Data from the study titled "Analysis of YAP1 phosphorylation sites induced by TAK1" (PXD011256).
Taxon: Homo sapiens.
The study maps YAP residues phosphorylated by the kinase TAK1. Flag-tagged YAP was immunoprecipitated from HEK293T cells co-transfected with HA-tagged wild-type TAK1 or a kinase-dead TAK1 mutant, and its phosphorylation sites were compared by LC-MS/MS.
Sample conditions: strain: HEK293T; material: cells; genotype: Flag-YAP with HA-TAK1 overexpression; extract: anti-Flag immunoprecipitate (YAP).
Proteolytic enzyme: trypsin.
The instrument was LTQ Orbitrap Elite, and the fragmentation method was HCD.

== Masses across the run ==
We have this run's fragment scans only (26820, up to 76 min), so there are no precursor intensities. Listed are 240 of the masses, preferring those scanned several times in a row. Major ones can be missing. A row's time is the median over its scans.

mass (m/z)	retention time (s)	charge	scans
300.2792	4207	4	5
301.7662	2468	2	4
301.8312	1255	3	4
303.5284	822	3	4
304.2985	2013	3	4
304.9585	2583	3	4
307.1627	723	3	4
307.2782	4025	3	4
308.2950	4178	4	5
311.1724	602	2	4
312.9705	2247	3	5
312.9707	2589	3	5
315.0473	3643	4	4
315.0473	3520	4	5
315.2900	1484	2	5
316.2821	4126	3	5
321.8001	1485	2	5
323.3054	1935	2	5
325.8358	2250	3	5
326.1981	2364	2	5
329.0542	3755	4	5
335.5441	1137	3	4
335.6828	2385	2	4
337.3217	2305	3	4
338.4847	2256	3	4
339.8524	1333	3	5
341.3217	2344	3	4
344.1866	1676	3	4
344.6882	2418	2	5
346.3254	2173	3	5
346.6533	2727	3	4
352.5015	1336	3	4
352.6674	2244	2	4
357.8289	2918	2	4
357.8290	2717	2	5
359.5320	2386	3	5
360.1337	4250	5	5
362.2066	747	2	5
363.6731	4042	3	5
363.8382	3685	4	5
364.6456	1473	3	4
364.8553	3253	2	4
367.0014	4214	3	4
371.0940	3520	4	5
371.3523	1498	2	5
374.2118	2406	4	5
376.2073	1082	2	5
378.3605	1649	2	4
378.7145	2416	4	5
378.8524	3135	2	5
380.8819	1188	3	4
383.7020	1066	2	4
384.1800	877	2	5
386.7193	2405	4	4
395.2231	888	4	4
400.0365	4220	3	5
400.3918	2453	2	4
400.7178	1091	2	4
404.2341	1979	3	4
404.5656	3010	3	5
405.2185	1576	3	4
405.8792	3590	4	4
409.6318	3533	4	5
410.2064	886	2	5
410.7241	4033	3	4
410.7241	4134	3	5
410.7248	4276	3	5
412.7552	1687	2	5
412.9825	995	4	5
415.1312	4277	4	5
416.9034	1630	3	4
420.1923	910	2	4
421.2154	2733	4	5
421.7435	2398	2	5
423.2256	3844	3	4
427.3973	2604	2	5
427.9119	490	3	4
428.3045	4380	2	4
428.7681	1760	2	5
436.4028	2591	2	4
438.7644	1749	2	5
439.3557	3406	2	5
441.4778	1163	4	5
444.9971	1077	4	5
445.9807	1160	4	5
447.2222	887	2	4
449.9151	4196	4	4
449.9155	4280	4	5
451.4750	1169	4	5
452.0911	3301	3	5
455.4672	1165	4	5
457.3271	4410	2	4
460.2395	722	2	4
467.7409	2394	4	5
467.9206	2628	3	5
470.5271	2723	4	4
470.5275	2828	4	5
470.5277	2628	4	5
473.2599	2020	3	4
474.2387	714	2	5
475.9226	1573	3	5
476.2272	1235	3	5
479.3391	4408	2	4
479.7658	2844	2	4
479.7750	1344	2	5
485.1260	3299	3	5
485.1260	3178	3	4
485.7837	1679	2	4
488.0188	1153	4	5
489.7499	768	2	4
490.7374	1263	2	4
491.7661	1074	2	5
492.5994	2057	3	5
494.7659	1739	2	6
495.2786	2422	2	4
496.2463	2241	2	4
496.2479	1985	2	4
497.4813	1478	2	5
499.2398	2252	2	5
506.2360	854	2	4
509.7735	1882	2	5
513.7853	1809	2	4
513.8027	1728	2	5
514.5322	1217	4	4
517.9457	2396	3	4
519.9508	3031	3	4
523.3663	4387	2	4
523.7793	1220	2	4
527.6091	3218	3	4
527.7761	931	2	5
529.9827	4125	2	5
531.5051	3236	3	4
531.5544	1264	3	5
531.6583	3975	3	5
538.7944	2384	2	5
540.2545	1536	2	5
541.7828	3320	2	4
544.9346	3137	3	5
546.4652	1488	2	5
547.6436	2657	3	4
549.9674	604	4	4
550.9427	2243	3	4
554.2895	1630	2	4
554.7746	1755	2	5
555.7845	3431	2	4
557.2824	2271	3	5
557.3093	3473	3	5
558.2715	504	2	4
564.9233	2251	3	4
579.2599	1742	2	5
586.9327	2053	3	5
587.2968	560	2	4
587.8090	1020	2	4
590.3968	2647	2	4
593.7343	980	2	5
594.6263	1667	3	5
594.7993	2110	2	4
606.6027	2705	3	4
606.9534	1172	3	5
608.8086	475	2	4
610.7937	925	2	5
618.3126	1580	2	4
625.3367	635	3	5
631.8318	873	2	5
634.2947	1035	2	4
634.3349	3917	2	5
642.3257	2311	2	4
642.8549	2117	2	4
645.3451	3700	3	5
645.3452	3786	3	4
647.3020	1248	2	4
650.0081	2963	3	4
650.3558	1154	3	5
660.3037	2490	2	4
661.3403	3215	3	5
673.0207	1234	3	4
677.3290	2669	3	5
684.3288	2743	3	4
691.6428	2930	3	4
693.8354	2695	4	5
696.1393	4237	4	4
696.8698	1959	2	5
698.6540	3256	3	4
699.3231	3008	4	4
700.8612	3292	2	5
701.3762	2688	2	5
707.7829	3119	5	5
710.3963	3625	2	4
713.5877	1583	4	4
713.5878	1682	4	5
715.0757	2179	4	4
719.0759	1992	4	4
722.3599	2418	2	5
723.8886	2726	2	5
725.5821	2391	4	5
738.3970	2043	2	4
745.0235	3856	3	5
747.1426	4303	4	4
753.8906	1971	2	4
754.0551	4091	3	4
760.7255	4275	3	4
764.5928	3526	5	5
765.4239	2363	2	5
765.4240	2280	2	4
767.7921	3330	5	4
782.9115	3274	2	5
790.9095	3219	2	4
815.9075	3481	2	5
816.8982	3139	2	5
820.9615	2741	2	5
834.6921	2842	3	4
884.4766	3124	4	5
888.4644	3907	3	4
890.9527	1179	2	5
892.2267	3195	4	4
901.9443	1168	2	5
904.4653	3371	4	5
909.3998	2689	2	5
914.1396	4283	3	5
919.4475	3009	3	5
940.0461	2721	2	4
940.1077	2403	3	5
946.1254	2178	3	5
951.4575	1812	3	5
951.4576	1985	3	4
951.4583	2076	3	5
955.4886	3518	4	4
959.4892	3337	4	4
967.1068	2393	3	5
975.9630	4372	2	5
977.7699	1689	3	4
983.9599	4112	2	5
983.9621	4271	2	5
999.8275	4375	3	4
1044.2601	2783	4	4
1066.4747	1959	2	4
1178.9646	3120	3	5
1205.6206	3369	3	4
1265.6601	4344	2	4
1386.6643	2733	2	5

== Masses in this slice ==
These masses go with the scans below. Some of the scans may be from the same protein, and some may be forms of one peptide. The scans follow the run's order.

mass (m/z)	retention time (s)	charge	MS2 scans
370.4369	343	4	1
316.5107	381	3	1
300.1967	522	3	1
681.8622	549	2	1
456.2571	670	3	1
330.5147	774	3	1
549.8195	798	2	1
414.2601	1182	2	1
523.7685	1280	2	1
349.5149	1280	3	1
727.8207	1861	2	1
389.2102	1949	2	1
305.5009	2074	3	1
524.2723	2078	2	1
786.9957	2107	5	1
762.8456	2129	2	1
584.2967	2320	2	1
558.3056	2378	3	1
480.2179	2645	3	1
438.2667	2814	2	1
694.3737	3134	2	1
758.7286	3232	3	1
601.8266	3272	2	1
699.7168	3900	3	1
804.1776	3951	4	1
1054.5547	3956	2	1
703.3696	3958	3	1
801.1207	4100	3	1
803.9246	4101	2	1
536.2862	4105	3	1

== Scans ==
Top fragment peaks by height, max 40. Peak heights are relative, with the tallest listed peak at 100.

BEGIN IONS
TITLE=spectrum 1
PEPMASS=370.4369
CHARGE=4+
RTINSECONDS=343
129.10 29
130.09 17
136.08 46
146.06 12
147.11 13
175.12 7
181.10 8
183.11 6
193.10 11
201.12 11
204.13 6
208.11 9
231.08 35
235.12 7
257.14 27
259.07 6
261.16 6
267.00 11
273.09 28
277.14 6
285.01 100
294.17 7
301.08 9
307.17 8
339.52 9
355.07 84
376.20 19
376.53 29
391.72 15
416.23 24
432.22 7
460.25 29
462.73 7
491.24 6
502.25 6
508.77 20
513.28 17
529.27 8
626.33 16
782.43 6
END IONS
Putative IDs:
#1 NGYQPHRPPGGGGGK	99%
Explained peaks:
136.08 → Imm-Y
460.25 → y10++
129.10 → y1-H2O
508.77 → y11++
130.09 → y1-NH3
626.33 → y8
391.72 → y9++
147.11 → y1
339.52 → y11+++
307.17 → y10+++
529.27 → y7
432.22 → y6
782.43 → y9
204.13 → y2
261.16 → y3

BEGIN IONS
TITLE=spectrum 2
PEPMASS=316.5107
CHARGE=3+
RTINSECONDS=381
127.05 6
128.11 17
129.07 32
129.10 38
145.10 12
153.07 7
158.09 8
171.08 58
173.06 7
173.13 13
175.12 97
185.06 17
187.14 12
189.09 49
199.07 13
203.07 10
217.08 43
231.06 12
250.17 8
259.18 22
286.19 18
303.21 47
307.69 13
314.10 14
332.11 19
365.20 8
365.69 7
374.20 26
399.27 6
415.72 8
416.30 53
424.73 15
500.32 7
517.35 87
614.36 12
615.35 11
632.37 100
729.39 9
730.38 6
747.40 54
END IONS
Putative IDs:
#1 VTDDTLKR	99%
Explained peaks:
632.37 → y5
175.12 → y1
517.35 → y4
747.40 → y6
416.30 → y3
189.09 → internal TD-CO
303.21 → y2
217.08 → internal TD
374.20 → y6++
259.18 → y4++
332.11 → internal TDD
286.19 → y2-NH3
424.73 → y7++
314.10 → internal TDD-H2O
199.07 → internal TD-H2O
173.13 → a2
307.69 → y5-H2O++
614.36 → y5-H2O
231.06 → internal DD
615.35 → y5-NH3
203.07 → internal DD-CO
729.39 → y6-H2O
415.72 → y7-H2O++
365.20 → y6-H2O++
158.09 → y1-NH3
250.17 → y4-H2O++
500.32 → y4-NH3
365.69 → y6-NH3++
399.27 → y3-NH3
730.38 → y6-NH3

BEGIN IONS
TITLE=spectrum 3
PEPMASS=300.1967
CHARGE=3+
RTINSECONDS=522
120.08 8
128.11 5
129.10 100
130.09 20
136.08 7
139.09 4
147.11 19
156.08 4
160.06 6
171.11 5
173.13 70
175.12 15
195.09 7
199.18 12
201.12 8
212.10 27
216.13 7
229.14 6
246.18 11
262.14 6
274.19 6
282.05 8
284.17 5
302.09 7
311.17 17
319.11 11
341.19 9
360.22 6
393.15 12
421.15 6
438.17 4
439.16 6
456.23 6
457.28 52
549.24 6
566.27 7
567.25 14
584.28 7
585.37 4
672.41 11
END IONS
Putative IDs:
#1 LLSKPNVK	99%
Explained peaks:
129.10 → y1-H2O
457.28 → y4
130.09 → y1-NH3
147.11 → y1
311.17 → internal PNV
199.18 → a2
246.18 → y2
672.41 → y6
360.22 → y3
585.37 → y5

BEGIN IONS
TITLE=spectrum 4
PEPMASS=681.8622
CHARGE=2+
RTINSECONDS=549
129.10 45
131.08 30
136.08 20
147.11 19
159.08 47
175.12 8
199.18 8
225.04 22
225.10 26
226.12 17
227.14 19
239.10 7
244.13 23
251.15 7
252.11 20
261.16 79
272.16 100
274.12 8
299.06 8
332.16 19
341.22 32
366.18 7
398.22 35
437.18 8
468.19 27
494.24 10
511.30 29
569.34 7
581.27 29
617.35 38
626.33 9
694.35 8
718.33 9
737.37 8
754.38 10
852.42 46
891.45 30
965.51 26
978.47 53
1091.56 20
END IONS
Putative IDs:
#1 SALLSHQDIHNK	99%
Explained peaks:
272.16 → b3
261.16 → y2
978.47 → y8
159.08 → b2
852.42 → b8
129.10 → y1-H2O
398.22 → y3
891.45 → y7
131.08 → a2
511.30 → y4
468.19 → internal SHQD
225.10 → internal SH
965.51 → b9
244.13 → y2-NH3
252.11 → internal HN
1091.56 → y9
147.11 → y1
494.24 → internal HQDI
754.38 → y6
626.33 → y5
251.15 → internal IH
366.18 → internal DIH

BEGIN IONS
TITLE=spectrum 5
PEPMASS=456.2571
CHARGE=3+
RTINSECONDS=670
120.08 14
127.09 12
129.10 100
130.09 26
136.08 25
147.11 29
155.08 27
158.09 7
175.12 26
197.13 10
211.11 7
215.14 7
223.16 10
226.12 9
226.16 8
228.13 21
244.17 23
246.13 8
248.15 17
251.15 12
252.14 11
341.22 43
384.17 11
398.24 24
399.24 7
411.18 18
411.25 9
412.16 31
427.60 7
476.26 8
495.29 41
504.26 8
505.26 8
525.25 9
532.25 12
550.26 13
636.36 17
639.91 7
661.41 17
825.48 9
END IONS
Putative IDs:
#1 QYHLTTKPGPPK	99%
Explained peaks:
129.10 → y1-H2O
341.22 → y3
495.29 → y5
412.16 → b3-NH3
147.11 → y1
155.08 → internal PG
130.09 → y1-NH3
136.08 → Imm-Y
398.24 → y4
244.17 → y2
411.18 → b3-H2O
248.15 → y5++
127.09 → internal PG-CO
251.15 → internal HL
252.14 → internal PGP
197.13 → internal LT-H2O
223.16 → internal HL-CO
825.48 → y8
525.25 → b4-NH3
505.26 → b9-NH3++
226.16 → y2-H2O
215.14 → internal LT

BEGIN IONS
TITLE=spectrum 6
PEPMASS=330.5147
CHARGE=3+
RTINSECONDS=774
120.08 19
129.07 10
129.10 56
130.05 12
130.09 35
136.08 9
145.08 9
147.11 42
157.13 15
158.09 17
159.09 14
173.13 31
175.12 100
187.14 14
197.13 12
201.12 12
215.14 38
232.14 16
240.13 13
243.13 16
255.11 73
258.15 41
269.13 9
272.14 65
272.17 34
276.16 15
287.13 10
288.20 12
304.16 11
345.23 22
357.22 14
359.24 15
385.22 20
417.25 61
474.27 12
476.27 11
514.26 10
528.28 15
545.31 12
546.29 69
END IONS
Putative IDs:
#1 DRIESLEK	99%
Explained peaks:
255.11 → b2-NH3
272.14 → b2
129.10 → y1-H2O
147.11 → y1
258.15 → y2-H2O
130.09 → y1-NH3
385.22 → b3
276.16 → y2
357.22 → a3
476.27 → y4
514.26 → b4

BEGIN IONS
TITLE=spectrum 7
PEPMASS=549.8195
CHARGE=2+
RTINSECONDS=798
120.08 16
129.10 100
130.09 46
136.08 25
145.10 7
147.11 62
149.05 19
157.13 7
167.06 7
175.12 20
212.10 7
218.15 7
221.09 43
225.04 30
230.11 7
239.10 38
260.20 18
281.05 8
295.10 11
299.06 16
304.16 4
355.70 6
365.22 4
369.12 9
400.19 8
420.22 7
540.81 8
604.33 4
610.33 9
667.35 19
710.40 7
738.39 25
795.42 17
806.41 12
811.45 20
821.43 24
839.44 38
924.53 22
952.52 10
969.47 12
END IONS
Putative IDs:
#1 NREPLGATIK	99%
Explained peaks:
129.10 → y1-H2O
147.11 → y1
130.09 → y1-NH3
839.44 → b8
738.39 → b7
821.43 → b8-H2O
924.53 → a9
811.45 → a8
667.35 → b6
260.20 → y2
952.52 → b9
610.33 → b5
540.81 → parent-H2O++
400.19 → b3
212.10 → internal GAT-H2O
710.40 → a7
230.11 → internal GAT
420.22 → b8++

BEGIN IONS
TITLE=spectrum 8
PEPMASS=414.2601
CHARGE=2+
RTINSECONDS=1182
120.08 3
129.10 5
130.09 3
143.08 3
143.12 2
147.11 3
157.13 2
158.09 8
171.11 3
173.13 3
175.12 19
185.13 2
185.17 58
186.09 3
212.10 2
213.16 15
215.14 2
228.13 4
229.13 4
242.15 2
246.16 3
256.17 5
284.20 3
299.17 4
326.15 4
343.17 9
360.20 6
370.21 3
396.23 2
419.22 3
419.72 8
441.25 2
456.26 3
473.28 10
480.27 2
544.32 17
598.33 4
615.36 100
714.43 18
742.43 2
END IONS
Putative IDs:
#1 IVAALNAR	99%
Explained peaks:
615.36 → y6
185.17 → a2
175.12 → y1
714.43 → y7
544.32 → y5
213.16 → b2
473.28 → y4
343.17 → y3-NH3
158.09 → y1-NH3
360.20 → y3
256.17 → internal AAL
229.13 → y2-NH3
299.17 → internal ALN
598.33 → y6-NH3
228.13 → internal LN
171.11 → internal VA
370.21 → internal AALN
246.16 → y2
186.09 → internal NA
456.26 → y4-NH3
284.20 → b3
143.08 → internal AA
143.12 → internal VA-CO
185.13 → internal AL
157.13 → internal AL-CO
242.15 → internal VAA

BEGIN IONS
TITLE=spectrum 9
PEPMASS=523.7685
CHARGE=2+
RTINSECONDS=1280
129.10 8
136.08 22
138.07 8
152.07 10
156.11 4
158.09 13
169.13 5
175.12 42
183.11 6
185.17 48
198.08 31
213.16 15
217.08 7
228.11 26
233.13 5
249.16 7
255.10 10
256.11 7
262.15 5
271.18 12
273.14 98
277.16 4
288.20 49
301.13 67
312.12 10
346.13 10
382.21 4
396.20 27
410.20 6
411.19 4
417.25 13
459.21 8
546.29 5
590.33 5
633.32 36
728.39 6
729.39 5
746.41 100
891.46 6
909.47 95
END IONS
Putative IDs:
#1 HYLSEELR	99%
Explained peaks:
746.41 → y6
273.14 → a2
909.47 → y7
301.13 → b2
288.20 → y2
175.12 → y1
633.32 → y5
396.20 → b3-H2O
136.08 → Imm-Y
158.09 → y1-NH3
417.25 → y3
271.18 → y2-NH3
346.13 → internal SEE
459.21 → internal LSEE
249.16 → internal YL-CO
217.08 → internal SE
891.46 → y7-H2O
728.39 → y6-H2O
729.39 → y6-NH3
546.29 → y4
277.16 → internal YL

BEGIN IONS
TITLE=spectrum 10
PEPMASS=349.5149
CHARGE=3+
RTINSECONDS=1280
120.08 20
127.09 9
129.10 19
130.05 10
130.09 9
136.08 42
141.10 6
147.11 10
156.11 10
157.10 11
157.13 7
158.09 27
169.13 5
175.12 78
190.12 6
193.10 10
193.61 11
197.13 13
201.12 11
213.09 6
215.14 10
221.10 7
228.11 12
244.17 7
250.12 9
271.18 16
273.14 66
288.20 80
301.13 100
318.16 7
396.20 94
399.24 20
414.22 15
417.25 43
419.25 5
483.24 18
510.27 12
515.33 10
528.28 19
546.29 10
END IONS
Same neutral mass as scan 9, in a different charge state and at about the same time. The peaks in common include that scan's b2, y1, y2, y3 and y4.
Putative IDs:
#1 HYLSEELR	99%
Explained peaks:
301.13 → b2
396.20 → b3-H2O
288.20 → y2
175.12 → y1
273.14 → a2
417.25 → y3
136.08 → Imm-Y
158.09 → y1-NH3
399.24 → y3-H2O
528.28 → y4-H2O
483.24 → b4-H2O
271.18 → y2-NH3
414.22 → b3
201.12 → internal LS
546.29 → y4

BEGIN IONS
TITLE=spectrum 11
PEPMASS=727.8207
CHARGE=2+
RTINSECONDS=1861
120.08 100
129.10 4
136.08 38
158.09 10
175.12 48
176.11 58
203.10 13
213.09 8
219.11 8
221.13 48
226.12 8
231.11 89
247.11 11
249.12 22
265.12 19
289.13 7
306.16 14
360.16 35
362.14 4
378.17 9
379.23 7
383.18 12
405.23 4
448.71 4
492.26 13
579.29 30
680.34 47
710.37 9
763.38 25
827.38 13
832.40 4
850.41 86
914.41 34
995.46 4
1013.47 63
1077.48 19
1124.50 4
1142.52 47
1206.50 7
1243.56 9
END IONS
Putative IDs:
#1 FTEYSM(ox)TSSVMR	99%
Explained peaks:
120.08 → Imm-F
231.11 → b2-H2O
850.41 → y8-CH4SO
1013.47 → y9-CH4SO
221.13 → a2
175.12 → y1
1142.52 → y10-CH4SO
680.34 → y6
136.08 → Imm-Y
360.16 → b3-H2O
914.41 → y8
579.29 → y5
763.38 → y7-CH4SO
249.12 → b2
1077.48 → y9
306.16 → y2
492.26 → y4
827.38 → y7
158.09 → y1-NH3
378.17 → b3
1243.56 → y11-CH4SO
289.13 → y2-NH3
1206.50 → y10
405.23 → y3
448.71 → y8-H2O++

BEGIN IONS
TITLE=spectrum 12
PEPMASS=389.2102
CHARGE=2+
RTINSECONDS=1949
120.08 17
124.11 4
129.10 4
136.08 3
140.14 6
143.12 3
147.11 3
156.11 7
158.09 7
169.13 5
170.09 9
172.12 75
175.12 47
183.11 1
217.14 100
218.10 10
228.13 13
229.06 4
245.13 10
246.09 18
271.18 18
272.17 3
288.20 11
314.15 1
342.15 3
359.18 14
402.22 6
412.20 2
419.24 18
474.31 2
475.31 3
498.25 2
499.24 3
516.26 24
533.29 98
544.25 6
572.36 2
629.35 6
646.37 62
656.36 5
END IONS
Putative IDs:
#1 MGAVFPR	60%
Explained peaks:
646.37 → y6
175.12 → y1
419.24 → y3
120.08 → Imm-F
359.18 → b4
228.13 → internal GAV
158.09 → y1-NH3
402.22 → y3-NH3
629.35 → y6-NH3
272.17 → y2

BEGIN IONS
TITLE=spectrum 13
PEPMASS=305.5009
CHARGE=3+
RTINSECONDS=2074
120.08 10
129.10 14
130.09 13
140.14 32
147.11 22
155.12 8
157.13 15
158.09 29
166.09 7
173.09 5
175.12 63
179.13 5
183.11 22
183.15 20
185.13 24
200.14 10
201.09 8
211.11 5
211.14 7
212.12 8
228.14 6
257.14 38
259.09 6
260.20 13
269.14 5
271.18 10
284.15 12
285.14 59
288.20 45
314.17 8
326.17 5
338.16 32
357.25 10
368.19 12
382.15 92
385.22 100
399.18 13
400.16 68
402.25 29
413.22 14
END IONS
Putative IDs:
#1 HFDLNLR	95%
Explained peaks:
385.22 → y3-NH3
382.15 → b3-H2O
400.16 → b3
175.12 → y1
285.14 → b2
288.20 → y2
257.14 → a2
402.25 → y3
158.09 → y1-NH3
271.18 → y2-NH3
200.14 → internal LN-CO
120.08 → Imm-F
228.14 → internal LN

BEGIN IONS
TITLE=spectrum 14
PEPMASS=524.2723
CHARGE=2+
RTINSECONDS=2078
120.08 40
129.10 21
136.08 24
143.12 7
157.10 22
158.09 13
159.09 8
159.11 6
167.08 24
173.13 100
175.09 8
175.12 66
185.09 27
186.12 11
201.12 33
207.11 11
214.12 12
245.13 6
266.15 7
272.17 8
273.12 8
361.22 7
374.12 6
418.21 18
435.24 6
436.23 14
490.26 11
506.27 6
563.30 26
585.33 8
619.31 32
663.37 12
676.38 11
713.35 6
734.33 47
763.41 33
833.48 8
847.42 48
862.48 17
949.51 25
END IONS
Putative IDs:
#1 SLLDEEVSR	99%
Explained peaks:
173.13 → a2
175.12 → y1
847.42 → y7
734.33 → y6
201.12 → b2
619.31 → y5
158.09 → y1-NH3
490.26 → y4
361.22 → y3
245.13 → y2-NH3
374.12 → internal DEE

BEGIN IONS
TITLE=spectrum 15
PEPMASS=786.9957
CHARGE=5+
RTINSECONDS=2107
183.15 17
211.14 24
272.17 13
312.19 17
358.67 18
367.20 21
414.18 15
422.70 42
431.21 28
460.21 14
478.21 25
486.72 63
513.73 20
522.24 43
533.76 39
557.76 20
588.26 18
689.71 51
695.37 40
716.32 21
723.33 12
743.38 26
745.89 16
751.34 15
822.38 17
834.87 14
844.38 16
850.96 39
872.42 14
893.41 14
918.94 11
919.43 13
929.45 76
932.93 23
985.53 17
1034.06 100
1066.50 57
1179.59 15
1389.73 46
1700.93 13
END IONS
Putative IDs:
#1 GQHHQQQQAAGGSESHPVPPTAPLTPLLHGEGASQQPR	99%
Explained peaks:
1034.06 → y20++
929.45 → y9
486.72 → b8++
1066.50 → y10
689.71 → y20+++
1389.73 → y13
522.24 → b9++
422.70 → b7++
695.37 → y13++
533.76 → y10++
850.96 → y16++
743.38 → y7
478.21 → b8-NH3++
211.14 → internal PL
932.93 → b18++
716.32 → b6
557.76 → b10++
513.73 → b9-NH3++
358.67 → b6++
588.26 → b5
183.15 → internal PL-CO
985.53 → y19++
312.19 → internal PLT
844.38 → b7
745.89 → y14++
414.18 → b7-NH3++
1179.59 → y11
834.87 → b16++
872.42 → y8
460.21 → b4
272.17 → y2
1700.93 → y16

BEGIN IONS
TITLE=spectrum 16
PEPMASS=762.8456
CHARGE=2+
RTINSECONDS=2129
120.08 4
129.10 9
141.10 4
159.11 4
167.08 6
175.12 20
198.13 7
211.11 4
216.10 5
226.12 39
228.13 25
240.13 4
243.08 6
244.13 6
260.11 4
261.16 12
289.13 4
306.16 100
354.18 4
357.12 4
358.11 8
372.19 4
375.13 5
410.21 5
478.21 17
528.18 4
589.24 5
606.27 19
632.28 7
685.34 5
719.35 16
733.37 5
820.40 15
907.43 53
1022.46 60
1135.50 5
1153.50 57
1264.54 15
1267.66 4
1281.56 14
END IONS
Putative IDs:
#1 GSVQMDSTLQGDMR	99%
Explained peaks:
306.16 → y2
1022.46 → y9
1153.50 → y10
907.43 → y8
226.12 → b3-H2O
228.13 → internal VQ
175.12 → y1
606.27 → y5
478.21 → y4
719.35 → y6
1264.54 → y11-NH3
820.40 → y7
1281.56 → y11
632.28 → y11-H2O++
244.13 → b3
1135.50 → y10-H2O
375.13 → internal QMD
589.24 → y5-NH3
260.11 → internal QM
289.13 → y2-NH3
372.19 → b4
354.18 → b4-H2O

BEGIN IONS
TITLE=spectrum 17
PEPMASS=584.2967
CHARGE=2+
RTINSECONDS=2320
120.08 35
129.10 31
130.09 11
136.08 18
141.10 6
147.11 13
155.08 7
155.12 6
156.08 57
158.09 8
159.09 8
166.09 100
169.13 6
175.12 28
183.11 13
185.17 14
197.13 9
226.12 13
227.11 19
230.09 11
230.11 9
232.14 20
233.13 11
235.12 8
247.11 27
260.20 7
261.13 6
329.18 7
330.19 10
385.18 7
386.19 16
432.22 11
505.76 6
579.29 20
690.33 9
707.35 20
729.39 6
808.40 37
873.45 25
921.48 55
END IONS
Putative IDs:
#1 VM(ox)LTQFAEGR	99%
Explained peaks:
921.48 → y8
808.40 → y7
120.08 → Imm-F
175.12 → y1
247.11 → b2
232.14 → y2
707.35 → y6
579.29 → y5
183.11 → b2-CH4SO
432.22 → y4
690.33 → y6-NH3
158.09 → y1-NH3

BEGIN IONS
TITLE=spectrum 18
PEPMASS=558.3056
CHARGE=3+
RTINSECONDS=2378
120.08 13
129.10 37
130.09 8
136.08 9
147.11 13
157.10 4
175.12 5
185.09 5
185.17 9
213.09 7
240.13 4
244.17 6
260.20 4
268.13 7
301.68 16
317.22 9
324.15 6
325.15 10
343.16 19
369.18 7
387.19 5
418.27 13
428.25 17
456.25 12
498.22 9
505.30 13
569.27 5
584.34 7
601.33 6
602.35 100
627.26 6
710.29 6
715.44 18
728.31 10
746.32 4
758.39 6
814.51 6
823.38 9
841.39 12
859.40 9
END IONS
Putative IDs:
#1 EEKEETLVIPSTGIK	99%
Explained peaks:
602.35 → y6
129.10 → y1-H2O
343.16 → internal PSTG
715.44 → y7
301.68 → y6++
147.11 → y1
418.27 → y4
505.30 → y5
841.39 → b7-H2O
456.25 → internal PSTGI
728.31 → b6-H2O
317.22 → y3
498.22 → b4-H2O
859.40 → b7
130.09 → y1-NH3
369.18 → b3-H2O
584.34 → y6-H2O
185.09 → b3-H2O++
387.19 → b3
260.20 → y2
746.32 → b6

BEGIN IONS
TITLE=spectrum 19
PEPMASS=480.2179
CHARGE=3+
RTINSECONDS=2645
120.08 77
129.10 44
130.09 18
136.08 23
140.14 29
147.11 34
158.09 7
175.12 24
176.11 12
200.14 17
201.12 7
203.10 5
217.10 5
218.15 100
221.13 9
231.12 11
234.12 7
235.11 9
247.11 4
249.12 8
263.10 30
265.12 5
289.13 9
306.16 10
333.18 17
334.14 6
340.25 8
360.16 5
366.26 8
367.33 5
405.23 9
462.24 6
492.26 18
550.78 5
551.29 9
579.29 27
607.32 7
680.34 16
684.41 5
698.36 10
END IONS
Compared with scan 11, this peptide measures about 15.99 Da lighter. Recurring here: that scan's b2, y1, y2, y3, y4, y5 and y6.
Putative IDs:
#1 FTEYSMTSSVMR	99%
Explained peaks:
120.08 → Imm-F
579.29 → y5
175.12 → y1
136.08 → Imm-Y
492.26 → y4
680.34 → y6
231.12 → b2-H2O
306.16 → y2
405.23 → y3
289.13 → y2-NH3
221.13 → a2
249.12 → b2
158.09 → y1-NH3
360.16 → b3-H2O

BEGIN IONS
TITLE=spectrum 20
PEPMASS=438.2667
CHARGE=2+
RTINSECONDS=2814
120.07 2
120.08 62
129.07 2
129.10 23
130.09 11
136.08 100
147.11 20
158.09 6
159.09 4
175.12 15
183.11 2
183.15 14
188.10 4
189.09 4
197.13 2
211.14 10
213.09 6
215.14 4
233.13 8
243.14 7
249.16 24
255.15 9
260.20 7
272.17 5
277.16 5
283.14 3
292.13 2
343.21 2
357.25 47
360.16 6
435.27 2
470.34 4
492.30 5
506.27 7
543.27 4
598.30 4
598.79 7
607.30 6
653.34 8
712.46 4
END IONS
Putative IDs:
#1 YLEIPLK	99%
Explained peaks:
136.08 → Imm-Y
357.25 → y3
249.16 → a2
129.10 → y1-H2O
147.11 → y1
183.15 → internal IP-CO
130.09 → y1-NH3
211.14 → internal IP
243.14 → internal LE
260.20 → y2
277.16 → b2
215.14 → internal LE-CO
712.46 → y6
470.34 → y4

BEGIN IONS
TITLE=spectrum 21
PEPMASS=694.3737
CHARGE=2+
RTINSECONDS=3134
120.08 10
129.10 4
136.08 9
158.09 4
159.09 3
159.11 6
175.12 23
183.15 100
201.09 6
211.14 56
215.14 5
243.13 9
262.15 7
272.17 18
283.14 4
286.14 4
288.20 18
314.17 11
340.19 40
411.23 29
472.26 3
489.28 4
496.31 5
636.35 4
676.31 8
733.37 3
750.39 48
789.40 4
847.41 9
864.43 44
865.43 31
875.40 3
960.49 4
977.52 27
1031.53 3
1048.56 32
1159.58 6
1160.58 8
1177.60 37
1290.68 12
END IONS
Putative IDs:
#1 PLEALNGGFNLSR	99%
Explained peaks:
183.15 → a2
211.14 → b2
750.39 → y7
864.43 → y8
340.19 → b3
1177.60 → y11
1048.56 → y10
411.23 → b4
977.52 → y9
175.12 → y1
1290.68 → y12
314.17 → internal LEA
120.08 → Imm-F
847.41 → y8-NH3
243.13 → internal LE
1160.58 → y11-NH3
262.15 → y2
201.09 → internal EA
1159.58 → y11-H2O
215.14 → internal LE-CO
158.09 → y1-NH3
636.35 → y5
960.49 → y9-NH3
733.37 → y7-NH3
1031.53 → y10-NH3
472.26 → y4-NH3

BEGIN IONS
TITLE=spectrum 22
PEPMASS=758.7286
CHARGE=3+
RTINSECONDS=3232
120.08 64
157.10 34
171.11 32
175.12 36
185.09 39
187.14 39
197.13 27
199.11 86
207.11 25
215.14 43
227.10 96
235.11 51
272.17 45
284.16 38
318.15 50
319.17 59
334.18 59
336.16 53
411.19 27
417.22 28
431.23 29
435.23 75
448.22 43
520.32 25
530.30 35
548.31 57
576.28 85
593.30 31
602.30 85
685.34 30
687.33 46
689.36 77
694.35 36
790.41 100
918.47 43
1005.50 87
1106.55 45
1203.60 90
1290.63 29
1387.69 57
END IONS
Putative IDs:
#1 ITSFVIPEPSPTSQTIQEGSR	99%
Explained peaks:
790.41 → y7
227.10 → internal PE
1203.60 → y11
1005.50 → y9
199.11 → internal PT
576.28 → y5
602.30 → y11++
689.36 → y6
435.23 → internal TSFV
120.08 → Imm-F
319.17 → y3
334.18 → internal SFV
548.31 → b5
1387.69 → y13
336.16 → internal TSF
235.11 → internal SF
318.15 → internal TSF-H2O
1106.55 → y10
448.22 → y4
918.47 → y8
215.14 → b2
185.09 → internal PS
187.14 → a2
284.16 → b3-H2O
175.12 → y1
694.35 → y13++
530.30 → b5-H2O
157.10 → internal PS-CO
171.11 → internal PT-CO
593.30 → y11-H2O++
685.34 → y13-H2O++
431.23 → b4-H2O
1290.63 → y12
411.19 → internal PEPS
197.13 → b2-H2O
207.11 → internal SF-CO
520.32 → a5

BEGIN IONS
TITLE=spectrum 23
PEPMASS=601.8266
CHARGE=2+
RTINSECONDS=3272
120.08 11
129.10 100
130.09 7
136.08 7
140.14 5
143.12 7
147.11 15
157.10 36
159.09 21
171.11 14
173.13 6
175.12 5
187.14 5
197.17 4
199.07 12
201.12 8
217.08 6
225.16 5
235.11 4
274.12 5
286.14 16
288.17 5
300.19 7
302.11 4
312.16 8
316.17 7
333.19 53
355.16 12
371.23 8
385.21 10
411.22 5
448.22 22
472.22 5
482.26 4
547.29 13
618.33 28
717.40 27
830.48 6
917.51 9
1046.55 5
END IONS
Putative IDs:
#1 GVESIVAVDWK	99%
Explained peaks:
129.10 → a2
333.19 → y2
157.10 → b2
618.33 → y5
717.40 → y6
448.22 → y3
159.09 → Imm-W
286.14 → b3
147.11 → y1
171.11 → internal VA
547.29 → y4
199.07 → internal ES-H2O
355.16 → b4-H2O
385.21 → internal VAVD
917.51 → y8
201.12 → internal SI
371.23 → internal SIVA
316.17 → y2-NH3
300.19 → internal SIV
143.12 → internal VA-CO
130.09 → y1-NH3
830.48 → y7
173.13 → internal SI-CO
217.08 → internal ES
1046.55 → y9
274.12 → internal DW-CO
472.22 → internal AVDW
302.11 → internal DW

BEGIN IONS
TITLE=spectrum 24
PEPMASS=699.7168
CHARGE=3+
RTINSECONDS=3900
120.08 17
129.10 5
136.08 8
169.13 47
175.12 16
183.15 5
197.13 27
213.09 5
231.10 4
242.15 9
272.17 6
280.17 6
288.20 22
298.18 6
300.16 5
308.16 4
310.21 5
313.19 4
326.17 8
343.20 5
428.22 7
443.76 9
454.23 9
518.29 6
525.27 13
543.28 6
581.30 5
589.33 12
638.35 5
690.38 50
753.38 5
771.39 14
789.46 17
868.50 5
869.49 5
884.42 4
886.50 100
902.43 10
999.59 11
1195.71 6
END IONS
Putative IDs:
#1 ETLQALDMPVLPVTATEIR	99%
Explained peaks:
886.50 → y8
690.38 → y6
169.13 → internal PV-CO
197.13 → internal PV
288.20 → y2
789.46 → y7
175.12 → y1
771.39 → b7
525.27 → b5-H2O
589.33 → y5
999.59 → y9
902.43 → b8
454.23 → b4-H2O
443.76 → y8++
242.15 → internal LQ
326.17 → b3-H2O
428.22 → internal QALD
1195.71 → y11
298.18 → internal PVT
543.28 → b5
280.17 → internal PVT-H2O
518.29 → y4
753.38 → b7-H2O
343.20 → internal TLQ
213.09 → b2-H2O
638.35 → b6-H2O
300.16 → internal ALD
310.21 → internal PVL
868.50 → y8-H2O
884.42 → b8-H2O
313.19 → internal LQA
231.10 → b2

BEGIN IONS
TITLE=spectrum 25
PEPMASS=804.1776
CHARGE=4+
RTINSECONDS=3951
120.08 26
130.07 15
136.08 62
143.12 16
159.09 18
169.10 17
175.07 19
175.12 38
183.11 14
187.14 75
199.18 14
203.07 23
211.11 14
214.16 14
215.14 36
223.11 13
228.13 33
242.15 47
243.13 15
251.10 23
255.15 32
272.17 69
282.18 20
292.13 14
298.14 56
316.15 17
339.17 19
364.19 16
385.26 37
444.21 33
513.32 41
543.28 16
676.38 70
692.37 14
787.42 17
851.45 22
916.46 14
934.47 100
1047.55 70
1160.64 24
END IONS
Putative IDs:
#1 DSLQVQIQGNQVHHLGWLLLEEYQLPR	90%
Explained peaks:
934.47 → y7
676.38 → y5
1047.55 → y8
272.17 → y2
136.08 → Imm-Y
298.14 → b3-H2O
242.15 → internal LQ
513.32 → y4
175.12 → y1
385.26 → y3
215.14 → internal LE-CO
444.21 → b4
228.13 → internal QV
255.15 → y2-NH3
1160.64 → y9
203.07 → b2
175.07 → a2
159.09 → Imm-W
316.15 → b3
543.28 → b5
243.13 → internal LE
292.13 → internal YQ
214.16 → internal LQ-CO
916.46 → y7-H2O

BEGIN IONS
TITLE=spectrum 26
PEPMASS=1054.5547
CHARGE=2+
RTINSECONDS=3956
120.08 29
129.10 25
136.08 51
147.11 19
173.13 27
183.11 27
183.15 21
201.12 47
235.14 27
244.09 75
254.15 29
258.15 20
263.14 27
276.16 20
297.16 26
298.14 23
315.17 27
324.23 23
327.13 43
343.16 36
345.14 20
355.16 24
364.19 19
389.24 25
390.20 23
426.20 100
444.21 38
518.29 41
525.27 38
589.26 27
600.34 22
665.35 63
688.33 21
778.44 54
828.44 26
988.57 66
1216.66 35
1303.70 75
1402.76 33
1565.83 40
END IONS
Putative IDs:
#1 GDAVTVYVSGGNPILFELEK	99%
Explained peaks:
426.20 → b5-H2O
244.09 → b3
1303.70 → y12
988.57 → y8
665.35 → y5
778.44 → y6
136.08 → Imm-Y
201.12 → internal VT
518.29 → y4
1565.83 → y14
444.21 → b5
525.27 → b6-H2O
343.16 → b4
1216.66 → y11
1402.76 → y13
120.08 → Imm-F
315.17 → a4
183.11 → internal VT-H2O
263.14 → internal VY
173.13 → internal VT-CO
235.14 → internal VY-CO
129.10 → y1-H2O
389.24 → y3
390.20 → internal LFE
324.23 → internal PIL
600.34 → internal PILFE
688.33 → b7-H2O
258.15 → y2-H2O
276.16 → y2
364.19 → internal TVY
147.11 → y1

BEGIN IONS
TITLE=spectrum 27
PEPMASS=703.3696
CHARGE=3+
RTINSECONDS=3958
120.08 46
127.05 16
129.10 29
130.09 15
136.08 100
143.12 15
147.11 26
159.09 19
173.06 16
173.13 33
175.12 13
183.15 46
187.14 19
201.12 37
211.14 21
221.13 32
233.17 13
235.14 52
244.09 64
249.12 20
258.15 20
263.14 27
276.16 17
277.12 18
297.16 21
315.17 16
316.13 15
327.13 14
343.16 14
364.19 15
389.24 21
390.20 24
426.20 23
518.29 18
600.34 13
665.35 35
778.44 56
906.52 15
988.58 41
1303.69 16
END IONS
Same neutral mass as scan 26, at another charge and at about the same time. Shared peaks include that scan's y1, y2, y3, y4, y5, y6, y8 and y12.
Putative IDs:
#1 GDAVTVYVSGGNPILFELEK	99%
Explained peaks:
136.08 → Imm-Y
244.09 → b3
778.44 → y6
235.14 → internal VY-CO
120.08 → Imm-F
183.15 → internal PI-CO
988.58 → y8
201.12 → internal VT
665.35 → y5
173.13 → internal VT-CO
129.10 → y1-H2O
263.14 → internal VY
147.11 → y1
390.20 → internal LFE
426.20 → b5-H2O
389.24 → y3
211.14 → internal PI
249.12 → internal FE-CO
258.15 → y2-H2O
277.12 → internal FE
518.29 → y4
276.16 → y2
315.17 → a4
1303.69 → y12
173.06 → b2
130.09 → y1-NH3
364.19 → internal TVY
316.13 → internal SGGN
343.16 → b4
600.34 → internal PILFE

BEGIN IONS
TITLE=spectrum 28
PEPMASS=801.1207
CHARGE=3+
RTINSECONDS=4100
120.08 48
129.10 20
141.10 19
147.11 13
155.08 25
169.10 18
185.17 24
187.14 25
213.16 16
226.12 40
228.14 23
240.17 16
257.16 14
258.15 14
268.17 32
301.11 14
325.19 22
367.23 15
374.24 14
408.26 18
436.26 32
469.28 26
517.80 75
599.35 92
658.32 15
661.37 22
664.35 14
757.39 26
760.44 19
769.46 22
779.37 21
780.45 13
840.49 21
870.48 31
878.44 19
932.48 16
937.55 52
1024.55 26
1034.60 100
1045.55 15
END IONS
Putative IDs:
#1 LVGGADLMLPGLVMPPAGLPQVQK	90%
Explained peaks:
1034.60 → y10
599.35 → y5
517.80 → y10++
937.55 → y9
226.12 → internal PQ
268.17 → internal LPG
436.26 → internal PPAGL
870.48 → b9
469.28 → y9++
757.39 → b8
1024.55 → b11
155.08 → internal PG
185.17 → a2
228.14 → internal QV
325.19 → internal PQV
769.46 → y7
840.49 → y8
129.10 → y1-H2O
141.10 → internal PA-CO
169.10 → internal PA
213.16 → b2
367.23 → internal PGLV
301.11 → internal GGAD
257.16 → y2-H2O
374.24 → y3
258.15 → y2-NH3
147.11 → y1

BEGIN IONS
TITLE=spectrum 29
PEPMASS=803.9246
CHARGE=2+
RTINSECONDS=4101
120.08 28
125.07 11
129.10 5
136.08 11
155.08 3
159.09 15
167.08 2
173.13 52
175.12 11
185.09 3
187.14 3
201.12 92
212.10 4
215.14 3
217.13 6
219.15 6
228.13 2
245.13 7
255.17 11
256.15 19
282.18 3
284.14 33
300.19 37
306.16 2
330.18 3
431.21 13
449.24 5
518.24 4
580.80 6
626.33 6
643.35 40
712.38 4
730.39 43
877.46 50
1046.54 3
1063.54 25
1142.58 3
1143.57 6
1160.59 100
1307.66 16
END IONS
Putative IDs:
#1 SLVFPWFSPGGSGLR	99%
Explained peaks:
1160.59 → y11
201.12 → b2
173.13 → a2
877.46 → b7
643.35 → y7
300.19 → b3
284.14 → internal PW
120.08 → Imm-F
1063.54 → y10
256.15 → internal PW-CO
1307.66 → y12
159.09 → Imm-W
431.21 → internal FPW
175.12 → y1
245.13 → internal FP
626.33 → y7-NH3
217.13 → internal FP-CO
1143.57 → y11-NH3
580.80 → y11++
518.24 → internal PWFS
212.10 → internal PGG
1142.58 → y11-H2O
282.18 → b3-H2O
155.08 → internal PG
185.09 → internal SP
167.08 → internal SP-H2O

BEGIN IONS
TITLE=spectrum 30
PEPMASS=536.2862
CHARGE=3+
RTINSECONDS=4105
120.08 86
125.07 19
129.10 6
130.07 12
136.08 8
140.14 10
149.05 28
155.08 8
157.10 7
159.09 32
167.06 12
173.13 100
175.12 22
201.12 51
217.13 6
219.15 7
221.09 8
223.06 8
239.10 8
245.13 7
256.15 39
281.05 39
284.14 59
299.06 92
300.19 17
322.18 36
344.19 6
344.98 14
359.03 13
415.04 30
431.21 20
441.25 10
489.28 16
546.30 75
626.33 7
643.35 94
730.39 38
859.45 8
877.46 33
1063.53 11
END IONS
The same neutral mass as scan 29, in a different charge state and at about the same time. The peaks in common include scan 29's b2, b3, b7, y1, y7 and y10.
Putative IDs:
#1 SLVFPWFSPGGSGLR	99%
Explained peaks:
173.13 → a2
643.35 → y7
120.08 → Imm-F
546.30 → y6
284.14 → internal PW
201.12 → b2
256.15 → internal PW-CO
322.18 → y7++
877.46 → b7
159.09 → Imm-W
175.12 → y1
431.21 → internal FPW
300.19 → b3
489.28 → y5
1063.53 → y10
155.08 → internal PG
859.45 → b7-H2O
245.13 → internal FP
626.33 → y7-NH3
217.13 → internal FP-CO

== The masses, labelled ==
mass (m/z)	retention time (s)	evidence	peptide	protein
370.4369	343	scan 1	NGYQPHRPPGGGGGK	MEPCE
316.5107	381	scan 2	VTDDTLKR	TWNK
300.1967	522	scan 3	LLSKPNVK	MPP7
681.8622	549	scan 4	SALLSHQDIHNK	ZKSCAN8
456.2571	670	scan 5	QYHLTTKPGPPK	ZCCHC7
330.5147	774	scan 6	DRIESLEK	CDC5L
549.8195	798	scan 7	NREPLGATIK	MPP7
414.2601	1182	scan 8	IVAALNAR	WDR46
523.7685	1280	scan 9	HYLSEELR	MEPCE
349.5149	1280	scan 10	HYLSEELR	MEPCE
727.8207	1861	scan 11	FTEYSM(ox)TSSVMR	LTV1
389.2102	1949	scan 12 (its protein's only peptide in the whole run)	MGAVFPR (uncertain)	CDC42BPG, if the peptide is right (rests on one peptide)
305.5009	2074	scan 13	HFDLNLR	WDR46
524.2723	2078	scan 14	SLLDEEVSR	MEPCE
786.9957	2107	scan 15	GQHHQQQQAAGGSESHPVPPTAPLTPLLHGEGASQQPR	MEPCE
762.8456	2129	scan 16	GSVQMDSTLQGDMR	EIF2D
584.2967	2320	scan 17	VM(ox)LTQFAEGR	TWNK
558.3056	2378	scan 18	EEKEETLVIPSTGIK	LTV1
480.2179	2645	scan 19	FTEYSMTSSVMR	LTV1
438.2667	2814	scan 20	YLEIPLK	ACTR8
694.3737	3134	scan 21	PLEALNGGFNLSR	TWNK
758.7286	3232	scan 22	ITSFVIPEPSPTSQTIQEGSR	EIF2D
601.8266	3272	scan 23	GVESIVAVDWK	EIF2D
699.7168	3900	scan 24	ETLQALDMPVLPVTATEIR	TWNK
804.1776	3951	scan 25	DSLQVQIQGNQVHHLGWLLLEEYQLPR	EIF2D
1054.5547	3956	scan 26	GDAVTVYVSGGNPILFELEK	EIF2D
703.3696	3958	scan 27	GDAVTVYVSGGNPILFELEK	EIF2D
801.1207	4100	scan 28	LVGGADLMLPGLVMPPAGLPQVQK	EIF2D
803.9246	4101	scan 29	SLVFPWFSPGGSGLR	TWNK
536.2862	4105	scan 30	SLVFPWFSPGGSGLR	TWNK

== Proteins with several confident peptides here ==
- Scans 1, 9, 10, 14 and 15: 4 peptides of 7SK snRNA methylphosphate capping enzyme (MEPCE, Q7L2J0). These scans cover residues 134-148, 199-207, 267-304 and 489-496 of its 689 residues.
- Scans 2, 17, 21, 24, 29 and 30: 5 peptides of Twinkle mtDNA helicase (TWNK, Q96RR1). These scans cover residues 43-61, 185-192, 203-217, 342-354 and 454-463 of its 684 residues.
- Scans 3 and 7: 2 peptides of MAGUK p55 subfamily member 7 (MPP7, Q5T2T1). These scans cover residues 98-105 and 145-154 of its 576 residues.
- Scans 8 and 13: 2 peptides of WD repeat-containing protein 46 (WDR46, O15213). These scans cover residues 188-194 and 309-316 of its 610 residues.
- Scans 11, 18 and 19: 2 peptides of Protein LTV1 homolog (LTV1, Q96GA3). These scans cover residues 94-108 and 240-251 of its 475 residues.
- Scans 16, 22, 23, 25, 26, 27 and 28: 6 peptides of Eukaryotic translation initiation factor 2D (EIF2D, P41214). These scans cover residues 58-77, 106-129, 203-216, 338-348, 352-372 and 542-568 of its 584 residues.